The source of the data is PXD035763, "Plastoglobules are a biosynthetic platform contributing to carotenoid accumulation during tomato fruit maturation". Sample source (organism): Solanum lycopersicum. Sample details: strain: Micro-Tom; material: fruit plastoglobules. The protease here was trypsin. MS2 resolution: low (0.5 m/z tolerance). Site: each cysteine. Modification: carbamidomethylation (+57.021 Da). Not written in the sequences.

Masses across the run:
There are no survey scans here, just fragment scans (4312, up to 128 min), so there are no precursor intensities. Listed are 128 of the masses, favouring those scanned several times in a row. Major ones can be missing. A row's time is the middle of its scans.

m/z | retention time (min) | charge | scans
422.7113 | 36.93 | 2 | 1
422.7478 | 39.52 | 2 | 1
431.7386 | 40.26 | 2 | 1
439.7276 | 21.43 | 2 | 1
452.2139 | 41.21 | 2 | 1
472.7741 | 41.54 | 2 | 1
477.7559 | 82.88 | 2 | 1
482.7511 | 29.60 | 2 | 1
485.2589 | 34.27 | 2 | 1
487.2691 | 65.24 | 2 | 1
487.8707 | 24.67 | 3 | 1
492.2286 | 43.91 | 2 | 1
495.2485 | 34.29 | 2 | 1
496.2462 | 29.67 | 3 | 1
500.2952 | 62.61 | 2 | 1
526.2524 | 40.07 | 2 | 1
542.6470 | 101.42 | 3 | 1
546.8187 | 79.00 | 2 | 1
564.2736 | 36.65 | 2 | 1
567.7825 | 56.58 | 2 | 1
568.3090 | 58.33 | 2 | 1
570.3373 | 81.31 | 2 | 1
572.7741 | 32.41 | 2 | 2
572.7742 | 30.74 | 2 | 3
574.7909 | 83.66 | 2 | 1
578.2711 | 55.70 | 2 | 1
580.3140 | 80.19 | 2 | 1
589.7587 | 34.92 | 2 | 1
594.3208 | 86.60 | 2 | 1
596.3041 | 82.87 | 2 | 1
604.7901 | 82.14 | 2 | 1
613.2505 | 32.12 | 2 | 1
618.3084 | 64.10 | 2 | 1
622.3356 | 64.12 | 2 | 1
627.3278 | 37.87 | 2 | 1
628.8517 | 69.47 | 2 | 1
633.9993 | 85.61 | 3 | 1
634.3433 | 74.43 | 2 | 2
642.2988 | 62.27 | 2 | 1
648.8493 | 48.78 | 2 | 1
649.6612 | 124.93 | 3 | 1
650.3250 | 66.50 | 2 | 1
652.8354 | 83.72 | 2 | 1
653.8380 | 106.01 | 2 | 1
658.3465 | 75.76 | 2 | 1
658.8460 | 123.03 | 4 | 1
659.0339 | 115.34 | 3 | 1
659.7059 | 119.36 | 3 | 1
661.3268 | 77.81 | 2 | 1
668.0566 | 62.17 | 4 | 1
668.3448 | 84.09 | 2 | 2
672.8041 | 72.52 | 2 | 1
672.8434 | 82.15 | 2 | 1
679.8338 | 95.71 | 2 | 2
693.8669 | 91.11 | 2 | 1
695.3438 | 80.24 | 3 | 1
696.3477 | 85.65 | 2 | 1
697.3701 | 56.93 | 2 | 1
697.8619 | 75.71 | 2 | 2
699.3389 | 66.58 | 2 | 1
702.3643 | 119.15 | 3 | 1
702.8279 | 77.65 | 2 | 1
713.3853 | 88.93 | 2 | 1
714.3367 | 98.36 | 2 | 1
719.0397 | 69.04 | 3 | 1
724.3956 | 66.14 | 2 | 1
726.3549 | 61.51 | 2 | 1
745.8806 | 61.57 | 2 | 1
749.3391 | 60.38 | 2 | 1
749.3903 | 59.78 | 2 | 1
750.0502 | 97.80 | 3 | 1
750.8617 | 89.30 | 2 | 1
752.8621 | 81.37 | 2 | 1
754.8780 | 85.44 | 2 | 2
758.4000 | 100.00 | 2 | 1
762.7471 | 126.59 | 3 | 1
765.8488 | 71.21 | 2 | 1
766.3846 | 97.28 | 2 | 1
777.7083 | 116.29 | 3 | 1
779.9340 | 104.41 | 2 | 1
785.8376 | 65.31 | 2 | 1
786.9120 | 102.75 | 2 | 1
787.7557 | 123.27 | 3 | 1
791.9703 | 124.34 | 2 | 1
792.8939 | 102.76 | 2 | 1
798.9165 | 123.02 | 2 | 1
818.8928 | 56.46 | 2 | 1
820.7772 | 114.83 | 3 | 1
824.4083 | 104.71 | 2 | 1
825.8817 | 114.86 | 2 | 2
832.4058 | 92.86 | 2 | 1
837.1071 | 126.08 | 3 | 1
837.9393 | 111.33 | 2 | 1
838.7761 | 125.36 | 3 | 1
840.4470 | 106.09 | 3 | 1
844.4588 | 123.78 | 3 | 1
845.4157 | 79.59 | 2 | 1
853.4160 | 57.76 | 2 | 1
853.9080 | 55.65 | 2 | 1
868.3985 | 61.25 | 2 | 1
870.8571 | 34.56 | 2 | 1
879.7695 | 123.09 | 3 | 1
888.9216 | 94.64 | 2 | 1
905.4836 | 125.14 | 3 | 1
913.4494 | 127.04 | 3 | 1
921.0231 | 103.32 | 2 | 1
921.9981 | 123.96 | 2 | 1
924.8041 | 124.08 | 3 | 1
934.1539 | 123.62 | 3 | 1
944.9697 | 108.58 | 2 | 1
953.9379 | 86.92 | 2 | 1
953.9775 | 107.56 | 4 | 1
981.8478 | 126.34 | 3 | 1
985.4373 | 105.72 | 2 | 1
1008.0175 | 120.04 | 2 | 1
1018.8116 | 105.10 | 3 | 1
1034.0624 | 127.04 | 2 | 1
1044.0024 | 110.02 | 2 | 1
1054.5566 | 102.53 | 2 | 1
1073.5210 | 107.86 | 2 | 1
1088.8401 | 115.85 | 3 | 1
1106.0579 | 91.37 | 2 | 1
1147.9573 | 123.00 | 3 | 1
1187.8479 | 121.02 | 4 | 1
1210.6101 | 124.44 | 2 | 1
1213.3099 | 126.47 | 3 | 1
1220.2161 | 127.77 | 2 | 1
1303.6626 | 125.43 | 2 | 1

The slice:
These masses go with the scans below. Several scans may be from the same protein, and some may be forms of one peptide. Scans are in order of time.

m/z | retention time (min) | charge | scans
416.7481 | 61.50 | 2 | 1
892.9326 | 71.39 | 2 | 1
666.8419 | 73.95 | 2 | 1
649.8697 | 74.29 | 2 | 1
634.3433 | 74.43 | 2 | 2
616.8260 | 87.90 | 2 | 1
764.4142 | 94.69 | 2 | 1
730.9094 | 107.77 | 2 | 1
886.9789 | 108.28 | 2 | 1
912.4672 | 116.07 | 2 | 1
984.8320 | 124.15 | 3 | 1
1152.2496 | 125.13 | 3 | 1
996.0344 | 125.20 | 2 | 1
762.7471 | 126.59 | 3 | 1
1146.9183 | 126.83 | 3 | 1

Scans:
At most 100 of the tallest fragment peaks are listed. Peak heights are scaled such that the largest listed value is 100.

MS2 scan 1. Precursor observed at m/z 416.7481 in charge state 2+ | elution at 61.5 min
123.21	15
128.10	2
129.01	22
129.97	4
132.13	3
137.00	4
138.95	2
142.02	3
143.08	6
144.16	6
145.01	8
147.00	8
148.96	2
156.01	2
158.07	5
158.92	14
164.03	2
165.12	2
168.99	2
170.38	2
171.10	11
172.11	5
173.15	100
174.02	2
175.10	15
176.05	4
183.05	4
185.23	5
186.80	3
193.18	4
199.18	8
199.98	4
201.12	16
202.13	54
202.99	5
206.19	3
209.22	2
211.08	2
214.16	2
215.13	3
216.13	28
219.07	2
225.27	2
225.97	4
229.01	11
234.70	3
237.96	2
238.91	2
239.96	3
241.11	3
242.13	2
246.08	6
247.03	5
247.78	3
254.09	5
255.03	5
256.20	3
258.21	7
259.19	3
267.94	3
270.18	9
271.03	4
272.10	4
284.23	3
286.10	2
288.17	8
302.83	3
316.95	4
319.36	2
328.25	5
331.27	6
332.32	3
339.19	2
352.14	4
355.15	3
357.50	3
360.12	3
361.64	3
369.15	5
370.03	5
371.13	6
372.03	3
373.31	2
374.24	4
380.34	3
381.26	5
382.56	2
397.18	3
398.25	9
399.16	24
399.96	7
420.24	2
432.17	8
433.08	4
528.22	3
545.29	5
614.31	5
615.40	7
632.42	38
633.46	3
Putative peptide: LSSSGLLR
Certainty: good
Other contenders: SISISVAR (speculative)
The fragments do not clearly separate these candidates.
Peak annotations, assuming the first:
173.15	a2
175.10	y1
201.12	b2
270.18	b3-H2O or y2-H2O
432.17	b5
614.31	y6-H2O
632.42	y6
633.46	y6 M+1

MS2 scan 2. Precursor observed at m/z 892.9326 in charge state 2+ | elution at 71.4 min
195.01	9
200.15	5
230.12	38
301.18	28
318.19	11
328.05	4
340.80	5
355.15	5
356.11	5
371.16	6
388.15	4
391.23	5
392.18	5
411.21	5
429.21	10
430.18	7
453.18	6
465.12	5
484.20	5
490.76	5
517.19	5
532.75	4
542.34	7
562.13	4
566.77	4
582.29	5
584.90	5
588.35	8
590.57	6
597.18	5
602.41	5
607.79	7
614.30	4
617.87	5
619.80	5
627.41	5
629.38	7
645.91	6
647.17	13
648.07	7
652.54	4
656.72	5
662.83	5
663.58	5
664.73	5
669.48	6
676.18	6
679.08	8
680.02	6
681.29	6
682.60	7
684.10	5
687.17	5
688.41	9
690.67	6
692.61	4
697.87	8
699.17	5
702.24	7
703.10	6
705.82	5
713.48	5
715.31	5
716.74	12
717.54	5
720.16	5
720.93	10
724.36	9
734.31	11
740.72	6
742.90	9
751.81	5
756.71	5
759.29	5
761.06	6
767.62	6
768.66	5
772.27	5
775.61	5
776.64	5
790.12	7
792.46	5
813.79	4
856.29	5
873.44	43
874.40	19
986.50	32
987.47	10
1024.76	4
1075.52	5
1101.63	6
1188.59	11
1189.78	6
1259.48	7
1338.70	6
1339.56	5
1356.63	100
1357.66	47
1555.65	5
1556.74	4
Putative peptide: TQAQPASDLPEGTQWR
Certainty: firm
Peak annotations:
230.12	b2
301.18	b3
411.21	b4-H2O
429.21	b4
629.38	y5-H2O
647.17	y5
648.07	y5 M+1
734.31	y13-H2O(2+) or y13-NH3(2+)
742.90	y13(2+)
873.44	y7
874.40	y7 M+1
986.50	y8
987.47	y8 M+1
1101.63	y9
1188.59	y10
1189.78	y10 M+1
1338.70	y12-H2O
1356.63	y12
1357.66	y12 M+1
1555.65	y14
1556.74	y14 M+1

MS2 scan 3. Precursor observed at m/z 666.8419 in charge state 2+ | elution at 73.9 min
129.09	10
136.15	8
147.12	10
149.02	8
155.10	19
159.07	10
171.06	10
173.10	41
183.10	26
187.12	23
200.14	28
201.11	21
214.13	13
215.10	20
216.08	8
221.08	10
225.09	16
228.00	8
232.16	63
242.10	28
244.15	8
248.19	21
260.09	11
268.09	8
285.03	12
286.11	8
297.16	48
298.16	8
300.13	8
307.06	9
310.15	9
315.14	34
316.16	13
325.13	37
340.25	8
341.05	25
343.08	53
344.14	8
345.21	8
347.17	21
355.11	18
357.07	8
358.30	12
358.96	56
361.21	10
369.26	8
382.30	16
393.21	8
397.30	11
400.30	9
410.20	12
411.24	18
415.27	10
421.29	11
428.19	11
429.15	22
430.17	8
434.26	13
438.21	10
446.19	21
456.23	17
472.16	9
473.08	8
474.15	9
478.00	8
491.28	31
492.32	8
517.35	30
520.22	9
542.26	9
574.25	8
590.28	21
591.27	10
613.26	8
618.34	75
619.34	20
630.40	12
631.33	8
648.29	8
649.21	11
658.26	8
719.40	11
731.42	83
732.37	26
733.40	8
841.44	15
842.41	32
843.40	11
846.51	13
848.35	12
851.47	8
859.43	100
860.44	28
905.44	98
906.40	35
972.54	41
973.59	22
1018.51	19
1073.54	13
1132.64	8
Putative peptide: DGSTLQLTAVDGR
Certainty: firm
Peak annotations:
155.10	b2-H2O
173.10	b2
214.13	y2-H2O
215.10	y2-NH3
232.16	y2 or a3
242.10	b3-H2O
260.09	b3
343.08	b4-H2O
347.17	y3
361.21	b4
446.19	y4 or a5
456.23	b5-H2O
474.15	b5
517.35	y5
574.25	a6
618.34	y6
619.34	y6 M+1
731.42	y7
732.37	y7 M+1
841.44	y8-H2O
842.41	y8-NH3
843.40	y8-NH3 M+1
859.43	y8
860.44	y8 M+1
972.54	y9
973.59	y9 M+1
1073.54	y10

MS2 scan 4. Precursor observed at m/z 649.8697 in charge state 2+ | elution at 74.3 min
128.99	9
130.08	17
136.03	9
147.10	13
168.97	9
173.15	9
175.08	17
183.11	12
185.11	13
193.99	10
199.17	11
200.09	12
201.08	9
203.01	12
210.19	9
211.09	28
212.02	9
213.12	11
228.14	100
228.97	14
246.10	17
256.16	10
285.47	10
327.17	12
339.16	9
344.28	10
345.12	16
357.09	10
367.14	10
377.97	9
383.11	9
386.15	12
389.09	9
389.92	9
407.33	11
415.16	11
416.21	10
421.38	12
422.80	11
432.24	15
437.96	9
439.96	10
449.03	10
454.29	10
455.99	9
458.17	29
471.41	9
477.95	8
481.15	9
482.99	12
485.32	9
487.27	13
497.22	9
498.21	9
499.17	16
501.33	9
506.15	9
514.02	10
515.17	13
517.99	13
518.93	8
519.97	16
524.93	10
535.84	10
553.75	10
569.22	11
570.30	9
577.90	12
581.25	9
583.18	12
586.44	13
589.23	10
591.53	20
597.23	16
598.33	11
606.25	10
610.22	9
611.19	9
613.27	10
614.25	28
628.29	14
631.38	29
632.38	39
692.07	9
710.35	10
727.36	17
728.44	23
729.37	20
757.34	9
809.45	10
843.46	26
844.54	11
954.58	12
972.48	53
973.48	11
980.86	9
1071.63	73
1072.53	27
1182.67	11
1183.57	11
Putative peptide: VQVEDGNVLVVK
Certainty: firm
Peak annotations:
130.08	y1-NH3
147.10	y1
200.09	a2
210.19	b2-H2O
211.09	b2-NH3
228.14	b2
246.10	y2
327.17	b3
345.12	y3
458.17	y4
610.22	b6-H2O
628.29	b6
728.44	y7
843.46	y8
844.54	y8 M+1
972.48	y9
973.48	y9 M+1
1071.63	y10
1072.53	y10 M+1

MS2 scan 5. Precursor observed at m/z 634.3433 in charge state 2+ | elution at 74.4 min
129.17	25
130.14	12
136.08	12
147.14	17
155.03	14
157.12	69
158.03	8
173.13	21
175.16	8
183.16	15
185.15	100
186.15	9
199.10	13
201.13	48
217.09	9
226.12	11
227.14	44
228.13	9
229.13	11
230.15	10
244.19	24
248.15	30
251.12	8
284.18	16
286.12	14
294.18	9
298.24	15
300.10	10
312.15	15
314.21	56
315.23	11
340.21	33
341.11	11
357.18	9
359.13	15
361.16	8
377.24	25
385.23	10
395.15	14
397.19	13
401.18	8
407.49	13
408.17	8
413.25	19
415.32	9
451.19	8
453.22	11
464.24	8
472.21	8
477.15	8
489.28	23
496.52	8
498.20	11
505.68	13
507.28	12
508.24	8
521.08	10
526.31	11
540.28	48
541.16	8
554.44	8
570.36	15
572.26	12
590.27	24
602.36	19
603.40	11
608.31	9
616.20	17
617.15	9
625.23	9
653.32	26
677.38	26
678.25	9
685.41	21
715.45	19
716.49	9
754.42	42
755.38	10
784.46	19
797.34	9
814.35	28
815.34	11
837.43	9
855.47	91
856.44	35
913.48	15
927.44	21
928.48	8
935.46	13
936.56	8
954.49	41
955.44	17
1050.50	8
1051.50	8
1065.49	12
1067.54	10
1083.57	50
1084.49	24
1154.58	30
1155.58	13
Putative peptide: LAEVTTLYETK
Certainty: firm
Peak annotations:
136.08	imm. Y
147.14	y1
157.12	a2
185.15	b2
248.15	y2
286.12	a3
314.21	b3
377.24	y3
385.23	a4
395.15	b4-H2O
413.25	b4
540.28	y4
541.16	y4 M+1
653.32	y5
754.42	y6
755.38	y6 M+1
837.43	y7-H2O
855.47	y7
856.44	y7 M+1
954.49	y8
955.44	y8 M+1
1083.57	y9
1084.49	y9 M+1
1154.58	y10
1155.58	y10 M+1

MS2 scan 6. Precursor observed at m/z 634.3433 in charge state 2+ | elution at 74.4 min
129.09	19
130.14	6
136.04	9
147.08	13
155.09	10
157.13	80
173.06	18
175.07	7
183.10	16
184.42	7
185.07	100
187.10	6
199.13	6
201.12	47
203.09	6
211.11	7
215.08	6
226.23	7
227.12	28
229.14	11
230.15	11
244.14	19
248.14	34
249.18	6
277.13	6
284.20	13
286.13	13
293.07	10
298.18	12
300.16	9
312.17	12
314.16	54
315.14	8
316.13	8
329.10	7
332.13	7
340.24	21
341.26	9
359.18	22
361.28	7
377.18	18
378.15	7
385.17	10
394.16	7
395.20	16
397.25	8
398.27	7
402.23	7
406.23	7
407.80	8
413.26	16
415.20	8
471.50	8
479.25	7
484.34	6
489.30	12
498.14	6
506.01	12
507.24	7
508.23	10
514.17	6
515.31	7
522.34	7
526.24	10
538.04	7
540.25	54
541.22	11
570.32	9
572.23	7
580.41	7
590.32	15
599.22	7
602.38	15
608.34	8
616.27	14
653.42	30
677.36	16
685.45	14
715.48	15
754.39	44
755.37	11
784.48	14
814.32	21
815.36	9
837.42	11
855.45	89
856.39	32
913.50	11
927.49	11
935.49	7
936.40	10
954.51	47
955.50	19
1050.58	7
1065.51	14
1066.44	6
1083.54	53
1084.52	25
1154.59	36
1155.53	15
Same precursor as scan 5 and at about the same time. The peaks in common include that scan's y3, y4, y5, y6, y7, y8, y9 and y10.
Putative peptide: LAEVTTLYETK
Certainty: firm
Peak annotations:
129.09	y1-H2O
136.04	imm. Y
147.08	y1
157.13	a2
185.07	b2
230.15	y2-H2O
248.14	y2
286.13	a3
314.16	b3
359.18	y3-H2O
377.18	y3
385.17	a4
395.20	b4-H2O
413.26	b4
514.17	b5
522.34	y4-H2O
540.25	y4
541.22	y4 M+1
653.42	y5
754.39	y6
755.37	y6 M+1
837.42	y7-H2O
855.45	y7
856.39	y7 M+1
954.51	y8
955.50	y8 M+1
1065.51	y9-H2O
1083.54	y9
1084.52	y9 M+1
1154.59	y10
1155.53	y10 M+1

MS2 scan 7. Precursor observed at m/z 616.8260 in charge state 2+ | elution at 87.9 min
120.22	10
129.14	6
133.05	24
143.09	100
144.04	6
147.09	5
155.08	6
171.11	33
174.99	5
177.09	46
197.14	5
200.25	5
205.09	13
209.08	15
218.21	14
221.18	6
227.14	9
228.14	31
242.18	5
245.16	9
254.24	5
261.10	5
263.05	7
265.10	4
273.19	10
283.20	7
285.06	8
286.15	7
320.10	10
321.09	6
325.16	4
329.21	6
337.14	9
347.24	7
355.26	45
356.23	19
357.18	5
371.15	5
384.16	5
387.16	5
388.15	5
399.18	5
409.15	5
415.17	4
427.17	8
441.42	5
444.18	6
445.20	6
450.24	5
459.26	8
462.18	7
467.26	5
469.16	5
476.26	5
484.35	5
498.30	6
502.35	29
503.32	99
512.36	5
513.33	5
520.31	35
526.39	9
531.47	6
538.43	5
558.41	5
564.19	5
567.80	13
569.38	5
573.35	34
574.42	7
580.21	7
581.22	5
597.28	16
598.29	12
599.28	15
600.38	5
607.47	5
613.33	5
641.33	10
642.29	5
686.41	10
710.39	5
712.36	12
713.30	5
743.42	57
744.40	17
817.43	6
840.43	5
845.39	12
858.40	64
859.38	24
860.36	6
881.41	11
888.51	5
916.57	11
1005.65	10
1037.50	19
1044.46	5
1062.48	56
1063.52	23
Putative peptide: GIGFDGLAFHAK
Certainty: firm
Peak annotations:
120.22	imm. F
129.14	y1-H2O
143.09	a2
147.09	y1
171.11	b2
218.21	y2
228.14	b3
337.14	y3-H2O
347.24	a4
355.26	y3
462.18	a5
484.35	y4-H2O
502.35	y4
503.32	y9(2+)
573.35	y5
574.42	y5 M+1
686.41	y6
743.42	y7
744.40	y7 M+1
840.43	y8-H2O
858.40	y8
859.38	y8 M+1
1005.65	y9
1044.46	y10-H2O
1062.48	y10
1063.52	y10 M+1

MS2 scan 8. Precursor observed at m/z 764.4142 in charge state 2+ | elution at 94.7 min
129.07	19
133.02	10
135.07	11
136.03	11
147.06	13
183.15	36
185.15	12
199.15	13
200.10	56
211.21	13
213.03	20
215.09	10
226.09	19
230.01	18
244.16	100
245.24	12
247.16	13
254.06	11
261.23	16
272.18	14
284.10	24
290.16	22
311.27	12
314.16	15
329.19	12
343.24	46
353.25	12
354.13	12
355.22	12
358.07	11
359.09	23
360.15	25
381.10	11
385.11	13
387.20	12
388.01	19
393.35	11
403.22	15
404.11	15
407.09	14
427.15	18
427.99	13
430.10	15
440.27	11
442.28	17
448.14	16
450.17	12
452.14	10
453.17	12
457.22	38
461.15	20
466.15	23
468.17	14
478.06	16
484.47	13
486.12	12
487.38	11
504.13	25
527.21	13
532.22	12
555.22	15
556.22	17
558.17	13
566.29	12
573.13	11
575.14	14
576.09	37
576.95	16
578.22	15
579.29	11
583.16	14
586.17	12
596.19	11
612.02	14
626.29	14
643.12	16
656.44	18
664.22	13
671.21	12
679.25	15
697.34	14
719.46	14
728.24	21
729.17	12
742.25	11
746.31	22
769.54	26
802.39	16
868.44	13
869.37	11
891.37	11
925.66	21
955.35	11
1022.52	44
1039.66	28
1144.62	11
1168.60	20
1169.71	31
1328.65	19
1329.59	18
Putative peptide: AQCENGVLTIVVPK
Certainty: firm
Peak annotations:
129.07	y1-H2O
147.06	y1
183.15	b2-NH3
200.10	b2
244.16	y2
343.24	y3
360.15	b3
442.28	y4
461.15	a4
576.09	y11-H2O(2+)
586.17	b5-NH3
643.12	b6-NH3
656.44	y6
742.25	b7-NH3
769.54	y7
868.44	y8
925.66	y9
1039.66	y10
1168.60	y11 or b11-NH3
1328.65	y12
1329.59	y12 M+1

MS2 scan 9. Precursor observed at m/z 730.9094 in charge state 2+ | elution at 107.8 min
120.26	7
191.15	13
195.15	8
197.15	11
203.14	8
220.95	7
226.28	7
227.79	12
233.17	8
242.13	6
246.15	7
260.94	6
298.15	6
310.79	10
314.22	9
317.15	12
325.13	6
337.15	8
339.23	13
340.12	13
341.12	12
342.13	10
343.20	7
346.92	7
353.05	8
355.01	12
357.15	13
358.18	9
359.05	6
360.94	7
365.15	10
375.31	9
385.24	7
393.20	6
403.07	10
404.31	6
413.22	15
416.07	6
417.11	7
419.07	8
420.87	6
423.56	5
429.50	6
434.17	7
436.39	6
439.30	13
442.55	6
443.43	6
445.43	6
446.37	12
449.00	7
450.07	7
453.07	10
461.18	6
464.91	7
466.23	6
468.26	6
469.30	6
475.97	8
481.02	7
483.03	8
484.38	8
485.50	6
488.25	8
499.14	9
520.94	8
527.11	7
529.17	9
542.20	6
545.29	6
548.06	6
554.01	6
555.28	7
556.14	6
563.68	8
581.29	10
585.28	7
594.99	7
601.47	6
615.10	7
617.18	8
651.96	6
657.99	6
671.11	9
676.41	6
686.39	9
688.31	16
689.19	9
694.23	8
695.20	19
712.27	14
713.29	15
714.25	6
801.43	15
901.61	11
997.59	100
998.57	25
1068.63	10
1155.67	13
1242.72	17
Putative peptide: AFSSAPVISLAIER
Certainty: firm
Peak annotations:
191.15	a2
365.15	a4
393.20	b4
417.11	y3
488.25	y4
601.47	y5
688.31	y6
689.19	y6 M+1
801.43	y7
997.59	y9
998.57	y9 M+1
1068.63	y10
1155.67	y11
1242.72	y12

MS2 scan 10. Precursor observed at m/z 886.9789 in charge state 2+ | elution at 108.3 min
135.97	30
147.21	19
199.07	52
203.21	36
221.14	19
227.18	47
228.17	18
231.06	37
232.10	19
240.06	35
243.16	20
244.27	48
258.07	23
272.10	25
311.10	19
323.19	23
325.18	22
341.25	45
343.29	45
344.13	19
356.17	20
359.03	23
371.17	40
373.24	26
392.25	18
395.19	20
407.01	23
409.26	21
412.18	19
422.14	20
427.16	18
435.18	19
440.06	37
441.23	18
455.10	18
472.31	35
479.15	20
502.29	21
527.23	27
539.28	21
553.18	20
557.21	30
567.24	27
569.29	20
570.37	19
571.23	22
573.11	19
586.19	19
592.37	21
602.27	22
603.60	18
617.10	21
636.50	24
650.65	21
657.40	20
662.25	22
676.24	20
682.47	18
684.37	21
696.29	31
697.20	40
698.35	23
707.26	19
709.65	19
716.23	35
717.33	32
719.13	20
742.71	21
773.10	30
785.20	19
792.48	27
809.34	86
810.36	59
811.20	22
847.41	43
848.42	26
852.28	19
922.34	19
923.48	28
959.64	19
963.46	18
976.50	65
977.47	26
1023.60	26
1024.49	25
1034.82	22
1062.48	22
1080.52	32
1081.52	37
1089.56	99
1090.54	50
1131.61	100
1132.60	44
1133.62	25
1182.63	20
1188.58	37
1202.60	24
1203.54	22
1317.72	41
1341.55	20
Putative peptide: ILEQTVLEMNNDLIK
Certainty: firm
Peak annotations:
147.21	y1
199.07	a2
227.18	b2
243.16	y2-NH3
356.17	b3
373.24	y3
567.24	b5-H2O
602.27	y5
684.37	b6
716.23	y6
847.41	y7
848.42	y7 M+1
976.50	y8
977.47	y8 M+1
1089.56	y9
1090.54	y9 M+1
1188.58	y10

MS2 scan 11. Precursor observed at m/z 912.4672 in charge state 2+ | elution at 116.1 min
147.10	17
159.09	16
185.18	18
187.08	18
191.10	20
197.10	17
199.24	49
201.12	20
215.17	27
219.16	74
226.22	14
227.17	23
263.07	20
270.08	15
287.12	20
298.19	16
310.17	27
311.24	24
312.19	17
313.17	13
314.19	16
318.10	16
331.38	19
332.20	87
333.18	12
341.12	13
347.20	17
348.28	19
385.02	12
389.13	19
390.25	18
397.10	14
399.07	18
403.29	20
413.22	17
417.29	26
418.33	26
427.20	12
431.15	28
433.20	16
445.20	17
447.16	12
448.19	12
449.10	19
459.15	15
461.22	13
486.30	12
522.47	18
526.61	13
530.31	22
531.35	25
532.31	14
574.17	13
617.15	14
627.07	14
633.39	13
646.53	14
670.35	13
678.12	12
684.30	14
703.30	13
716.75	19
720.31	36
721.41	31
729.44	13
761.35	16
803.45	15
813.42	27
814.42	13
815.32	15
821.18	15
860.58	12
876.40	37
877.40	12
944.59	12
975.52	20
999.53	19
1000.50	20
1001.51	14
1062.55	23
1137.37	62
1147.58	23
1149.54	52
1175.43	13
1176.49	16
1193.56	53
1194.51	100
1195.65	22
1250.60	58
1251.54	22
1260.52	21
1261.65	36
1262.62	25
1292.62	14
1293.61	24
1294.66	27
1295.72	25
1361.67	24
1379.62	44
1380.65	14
Putative peptide: FALLETSSVDDDLASLK
Certainty: firm
Peak annotations:
147.10	y1
191.10	a2
201.12	b2-H2O
219.16	b2
314.19	b3-H2O
332.20	b3
347.20	y3
417.29	a4
418.33	y4
427.20	b4-H2O
445.20	b4
531.35	y5
761.35	y7
803.45	y15(2+)
876.40	y8
877.40	y8 M+1
975.52	y9
1062.55	y10
1149.54	y11
1250.60	y12
1251.54	y12 M+1
1293.61	b12
1361.67	y13-H2O
1379.62	y13
1380.65	y13 M+1

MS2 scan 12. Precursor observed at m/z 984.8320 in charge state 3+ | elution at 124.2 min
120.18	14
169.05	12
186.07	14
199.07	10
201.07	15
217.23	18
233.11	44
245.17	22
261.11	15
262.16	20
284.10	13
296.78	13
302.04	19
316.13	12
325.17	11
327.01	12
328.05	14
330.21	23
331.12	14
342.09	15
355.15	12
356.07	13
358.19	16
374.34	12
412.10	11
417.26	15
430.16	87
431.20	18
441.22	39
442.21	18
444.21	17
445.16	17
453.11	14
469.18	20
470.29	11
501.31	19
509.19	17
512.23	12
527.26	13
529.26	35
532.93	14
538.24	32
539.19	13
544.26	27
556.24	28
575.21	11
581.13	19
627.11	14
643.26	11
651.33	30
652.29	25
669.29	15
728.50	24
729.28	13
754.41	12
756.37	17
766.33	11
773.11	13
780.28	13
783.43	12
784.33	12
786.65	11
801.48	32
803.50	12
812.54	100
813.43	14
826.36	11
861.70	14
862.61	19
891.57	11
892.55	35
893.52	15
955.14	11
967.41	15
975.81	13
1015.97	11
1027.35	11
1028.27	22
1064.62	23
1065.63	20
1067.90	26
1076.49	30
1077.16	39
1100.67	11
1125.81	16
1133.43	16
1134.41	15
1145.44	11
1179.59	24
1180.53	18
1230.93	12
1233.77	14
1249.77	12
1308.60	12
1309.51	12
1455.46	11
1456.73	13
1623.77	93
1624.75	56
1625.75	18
Putative peptide: EPFISLNPFGQVPAFEDGDLKLFESR
Certainty: firm
Peak annotations:
120.18	imm. F
199.07	a2
245.17	y2-NH3
262.16	y2
532.93	y9(2+)
538.24	y4
539.19	y4 M+1
556.24	b5-H2O
651.33	y5
728.50	y12(2+)
756.37	y20(3+)
783.43	b7-H2O
801.48	b7
812.54	y14(2+)
892.55	y7
893.52	y7 M+1
1028.27	y18(2+)
1064.62	y9
1065.63	y9 M+1
1076.49	y19(2+)
1179.59	y10
1180.53	y10 M+1
1233.77	y22(2+)
1308.60	y11
1309.51	y11 M+1
1623.77	y14
1624.75	y14 M+1

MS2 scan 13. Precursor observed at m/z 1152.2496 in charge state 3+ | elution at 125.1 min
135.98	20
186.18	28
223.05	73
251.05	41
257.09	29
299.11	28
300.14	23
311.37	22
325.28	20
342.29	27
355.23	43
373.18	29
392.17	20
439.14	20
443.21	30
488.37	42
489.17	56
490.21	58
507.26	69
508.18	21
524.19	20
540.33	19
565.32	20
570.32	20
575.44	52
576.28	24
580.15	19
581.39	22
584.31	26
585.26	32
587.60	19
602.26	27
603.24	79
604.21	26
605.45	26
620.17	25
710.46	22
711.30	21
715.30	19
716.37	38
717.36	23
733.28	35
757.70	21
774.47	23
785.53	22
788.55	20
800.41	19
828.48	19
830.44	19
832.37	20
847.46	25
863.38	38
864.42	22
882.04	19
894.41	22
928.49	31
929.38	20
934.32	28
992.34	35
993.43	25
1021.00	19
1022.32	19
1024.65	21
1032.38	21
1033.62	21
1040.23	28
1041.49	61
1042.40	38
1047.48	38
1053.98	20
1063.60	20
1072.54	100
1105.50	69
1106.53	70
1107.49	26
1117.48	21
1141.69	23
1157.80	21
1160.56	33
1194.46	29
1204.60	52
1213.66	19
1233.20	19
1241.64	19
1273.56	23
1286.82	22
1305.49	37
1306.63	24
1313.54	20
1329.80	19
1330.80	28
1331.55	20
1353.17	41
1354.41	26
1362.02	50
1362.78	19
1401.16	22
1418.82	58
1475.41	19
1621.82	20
Relative to scan 10, this peptide measures about 1681.78 Da heavier. Recurring here: scan 10's y3, y5 and y6.
Putative peptide: SYANALISTFEDPEKILEQTVLEM[Oxidation]NNDLIK
Certainty: firm
Peak annotations:
135.98	imm. Y
223.05	a2
251.05	b2
355.23	y3-H2O
373.18	y3
488.37	y4
489.17	b5-H2O
507.26	b5
508.18	b5 M+1
584.31	y5-H2O
585.26	y5-NH3
602.26	y5
603.24	b6-NH3 or y10(2+)
620.17	b6
715.30	b7-H2O or y18(3+)
716.37	y6
733.28	b7
863.38	y7
864.42	y7 M+1
992.34	y8
993.43	y8 M+1
1072.54	y18(2+)
1105.50	y9
1204.60	y10
1305.49	y11
1306.63	y11 M+1
1362.02	y23(2+)

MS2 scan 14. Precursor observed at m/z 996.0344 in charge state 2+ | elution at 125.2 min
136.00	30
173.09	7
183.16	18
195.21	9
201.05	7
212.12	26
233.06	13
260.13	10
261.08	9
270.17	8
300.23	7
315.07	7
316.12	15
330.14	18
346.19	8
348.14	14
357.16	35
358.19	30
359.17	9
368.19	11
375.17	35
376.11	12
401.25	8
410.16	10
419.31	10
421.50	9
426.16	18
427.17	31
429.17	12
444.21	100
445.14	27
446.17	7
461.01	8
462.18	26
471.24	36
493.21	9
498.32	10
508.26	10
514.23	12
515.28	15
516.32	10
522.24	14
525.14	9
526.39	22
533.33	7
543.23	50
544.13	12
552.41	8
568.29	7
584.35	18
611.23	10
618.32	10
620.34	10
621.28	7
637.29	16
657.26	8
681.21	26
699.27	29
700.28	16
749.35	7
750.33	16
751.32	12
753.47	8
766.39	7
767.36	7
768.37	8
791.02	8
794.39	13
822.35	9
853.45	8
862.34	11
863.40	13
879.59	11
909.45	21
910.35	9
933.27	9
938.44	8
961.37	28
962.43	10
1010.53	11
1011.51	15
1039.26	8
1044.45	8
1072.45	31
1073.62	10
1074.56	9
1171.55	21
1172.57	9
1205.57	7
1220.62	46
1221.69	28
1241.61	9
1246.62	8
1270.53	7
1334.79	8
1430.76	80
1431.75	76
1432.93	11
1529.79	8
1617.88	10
Putative peptide: NPYSVPIPIMEIDYVLK
Certainty: firm
Peak annotations:
136.00	imm. Y
212.12	b2
260.13	y2
357.16	b3-H2O
375.17	b3
376.11	b3 M+1
444.21	b4-H2O
462.18	b4
522.24	y4
533.33	a5
543.23	b5-H2O
620.34	y5-NH3
637.29	y5
750.33	y6
753.47	b7-H2O
879.59	y7
1010.53	y8
1220.62	y10
1221.69	y10 M+1
1241.61	b11
1430.76	y12
1431.75	y12 M+1
1529.79	y13

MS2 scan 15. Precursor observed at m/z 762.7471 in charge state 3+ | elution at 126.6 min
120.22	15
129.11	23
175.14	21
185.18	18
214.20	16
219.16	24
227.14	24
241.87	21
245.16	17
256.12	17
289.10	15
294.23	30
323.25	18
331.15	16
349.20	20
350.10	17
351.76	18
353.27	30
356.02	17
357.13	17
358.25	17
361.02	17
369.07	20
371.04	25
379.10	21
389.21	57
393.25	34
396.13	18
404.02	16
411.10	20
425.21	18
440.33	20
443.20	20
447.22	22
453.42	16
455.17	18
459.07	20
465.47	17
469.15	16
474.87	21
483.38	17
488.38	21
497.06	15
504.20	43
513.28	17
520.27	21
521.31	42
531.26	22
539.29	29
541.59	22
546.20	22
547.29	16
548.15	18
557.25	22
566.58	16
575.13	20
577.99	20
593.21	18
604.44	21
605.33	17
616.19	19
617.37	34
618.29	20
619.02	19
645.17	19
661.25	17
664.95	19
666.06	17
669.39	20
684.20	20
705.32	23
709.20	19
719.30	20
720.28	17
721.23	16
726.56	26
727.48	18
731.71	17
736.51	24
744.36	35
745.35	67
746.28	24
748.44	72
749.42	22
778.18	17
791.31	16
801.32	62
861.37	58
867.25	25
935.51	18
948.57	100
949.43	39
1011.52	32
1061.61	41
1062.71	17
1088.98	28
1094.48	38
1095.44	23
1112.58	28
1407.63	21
Putative peptide: KTEDTPEPITLLSLMIDITR
Certainty: firm
Peak annotations:
175.14	y1
389.21	y3
474.87	y8(2+)
504.20	y4
557.25	b5-H2O or b10(2+)
604.44	b11-H2O(2+)
617.37	y5
748.44	y6
749.42	y6 M+1
801.32	b7
861.37	y7
948.57	y8
949.43	y8 M+1
1011.52	b9
1061.61	y9
1062.71	y9 M+1
1112.58	b10

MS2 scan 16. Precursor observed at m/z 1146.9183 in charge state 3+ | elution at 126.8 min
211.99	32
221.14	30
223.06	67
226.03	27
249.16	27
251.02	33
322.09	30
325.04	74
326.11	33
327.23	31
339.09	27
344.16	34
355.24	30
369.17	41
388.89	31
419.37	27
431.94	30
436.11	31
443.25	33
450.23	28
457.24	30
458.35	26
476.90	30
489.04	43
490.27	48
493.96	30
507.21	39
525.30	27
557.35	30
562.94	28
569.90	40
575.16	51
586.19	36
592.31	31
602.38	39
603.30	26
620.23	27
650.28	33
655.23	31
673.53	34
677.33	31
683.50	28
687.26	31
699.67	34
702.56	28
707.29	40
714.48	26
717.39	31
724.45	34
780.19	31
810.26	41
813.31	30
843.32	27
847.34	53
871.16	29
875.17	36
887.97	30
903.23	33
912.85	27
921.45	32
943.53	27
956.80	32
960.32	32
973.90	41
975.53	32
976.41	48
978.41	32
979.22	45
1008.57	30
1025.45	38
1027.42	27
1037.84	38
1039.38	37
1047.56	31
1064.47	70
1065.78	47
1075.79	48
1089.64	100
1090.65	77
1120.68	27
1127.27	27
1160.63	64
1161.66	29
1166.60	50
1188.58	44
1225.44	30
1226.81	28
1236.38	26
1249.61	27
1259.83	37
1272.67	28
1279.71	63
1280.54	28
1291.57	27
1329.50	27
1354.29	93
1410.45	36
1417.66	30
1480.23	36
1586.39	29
Relative to scan 13, the neutral mass is about 15.99 Da lighter. Recurring here: scan 13's b2, b5, b6 and y5. Shifted by that mass, divided by the ion's charge: that scan's y7 to 847.34, y8 to 976.41, y9 to 1089.64, y10 to 1188.58, y18(2+) to 1064.47.
Putative peptide: SYANALISTFEDPEKILEQTVLEMNNDLIK
Certainty: good
Peak annotations:
223.06	a2
251.02	b2
322.09	b3
355.24	y3-H2O
436.11	b4
507.21	b5
602.38	y5
620.23	b6
847.34	y7
921.45	b9
976.41	y8
978.41	y25(3+)
1064.47	y18(2+)
1075.79	b19(2+)
1089.64	y9
1090.65	y9 M+1
1188.58	y10
1259.83	y21(2+)
1272.67	y11-NH3
1410.45	y24(2+)
1417.66	y12

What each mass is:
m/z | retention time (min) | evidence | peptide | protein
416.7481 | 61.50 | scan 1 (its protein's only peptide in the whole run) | LSSSGLLR | LeSSADH (rests on one peptide)
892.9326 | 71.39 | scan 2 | TQAQPASDLPEGTQWR | ATP-dependent zinc metalloprotease FTSH, chloroplastic (A0A3Q7H3V2)
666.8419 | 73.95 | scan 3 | DGSTLQLTAVDGR | ATP-dependent zinc metalloprotease FTSH, chloroplastic (A0A3Q7H3V2)
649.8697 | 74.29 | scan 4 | VQVEDGNVLVVK | Uncharacterized protein (A0A3Q7G024)
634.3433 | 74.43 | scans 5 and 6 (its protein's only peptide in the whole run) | LAEVTTLYETK | GB1/RHD3-type G domain-containing protein (A0A3Q7FU49) (rests on one peptide)
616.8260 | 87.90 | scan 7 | GIGFDGLAFHAK | LEA14
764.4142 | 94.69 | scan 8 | AQCENGVLTIVVPK | Uncharacterized protein (A0A3Q7G024)
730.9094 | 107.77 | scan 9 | AFSSAPVISLAIER | Coatomer subunit alpha (K4BVH7)
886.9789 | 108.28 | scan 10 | ILEQTVLEMNNDLIK | Membrane-associated 30 kDa protein, chloroplastic (A0A3Q7IQI8)
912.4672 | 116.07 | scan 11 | FALLETSSVDDDLASLK | Membrane-associated 30 kDa protein, chloroplastic (A0A3Q7IQI8)
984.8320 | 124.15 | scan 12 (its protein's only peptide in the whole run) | EPFISLNPFGQVPAFEDGDLKLFESR | glutathione transferase (A0A3Q7GRY0) (rests on one peptide)
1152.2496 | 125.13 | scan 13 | SYANALISTFEDPEKILEQTVLEM[Oxidation]NNDLIK | Membrane-associated 30 kDa protein, chloroplastic (A0A3Q7IQI8)
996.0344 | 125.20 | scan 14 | NPYSVPIPIMEIDYVLK | LEA14
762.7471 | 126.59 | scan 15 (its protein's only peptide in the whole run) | KTEDTPEPITLLSLMIDITR | Bet v I/Major latex protein domain-containing protein (A0A3Q7FVS9) (rests on one peptide)
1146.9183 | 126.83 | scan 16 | SYANALISTFEDPEKILEQTVLEMNNDLIK | Membrane-associated 30 kDa protein, chloroplastic (A0A3Q7IQI8)

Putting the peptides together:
- Scans 2 and 3: 2 peptides of ATP-dependent zinc metalloprotease FTSH, chloroplastic (LOC100037730, A0A3Q7H3V2). These scans cover residues 114-129 and 150-162 of its 708 residues.
- Scans 4 and 8: 2 peptides of Uncharacterized protein (LOC101268271, A0A3Q7G024). These scans cover residues 53-64 and 114-127 of its 145 residues.
- Scans 7 and 14: 2 peptides of Late embryogenesis (Lea)-like protein (LEA14, Q40159). These scans cover residues 32-43 and 48-64 of its 174 residues.
- Scans 10, 11, 13 and 16: 3 peptides of Membrane-associated 30 kDa protein, chloroplastic (LOC101257824, A0A3Q7IQI8). These scans cover residues 83-112 and 267-283 of its 330 residues.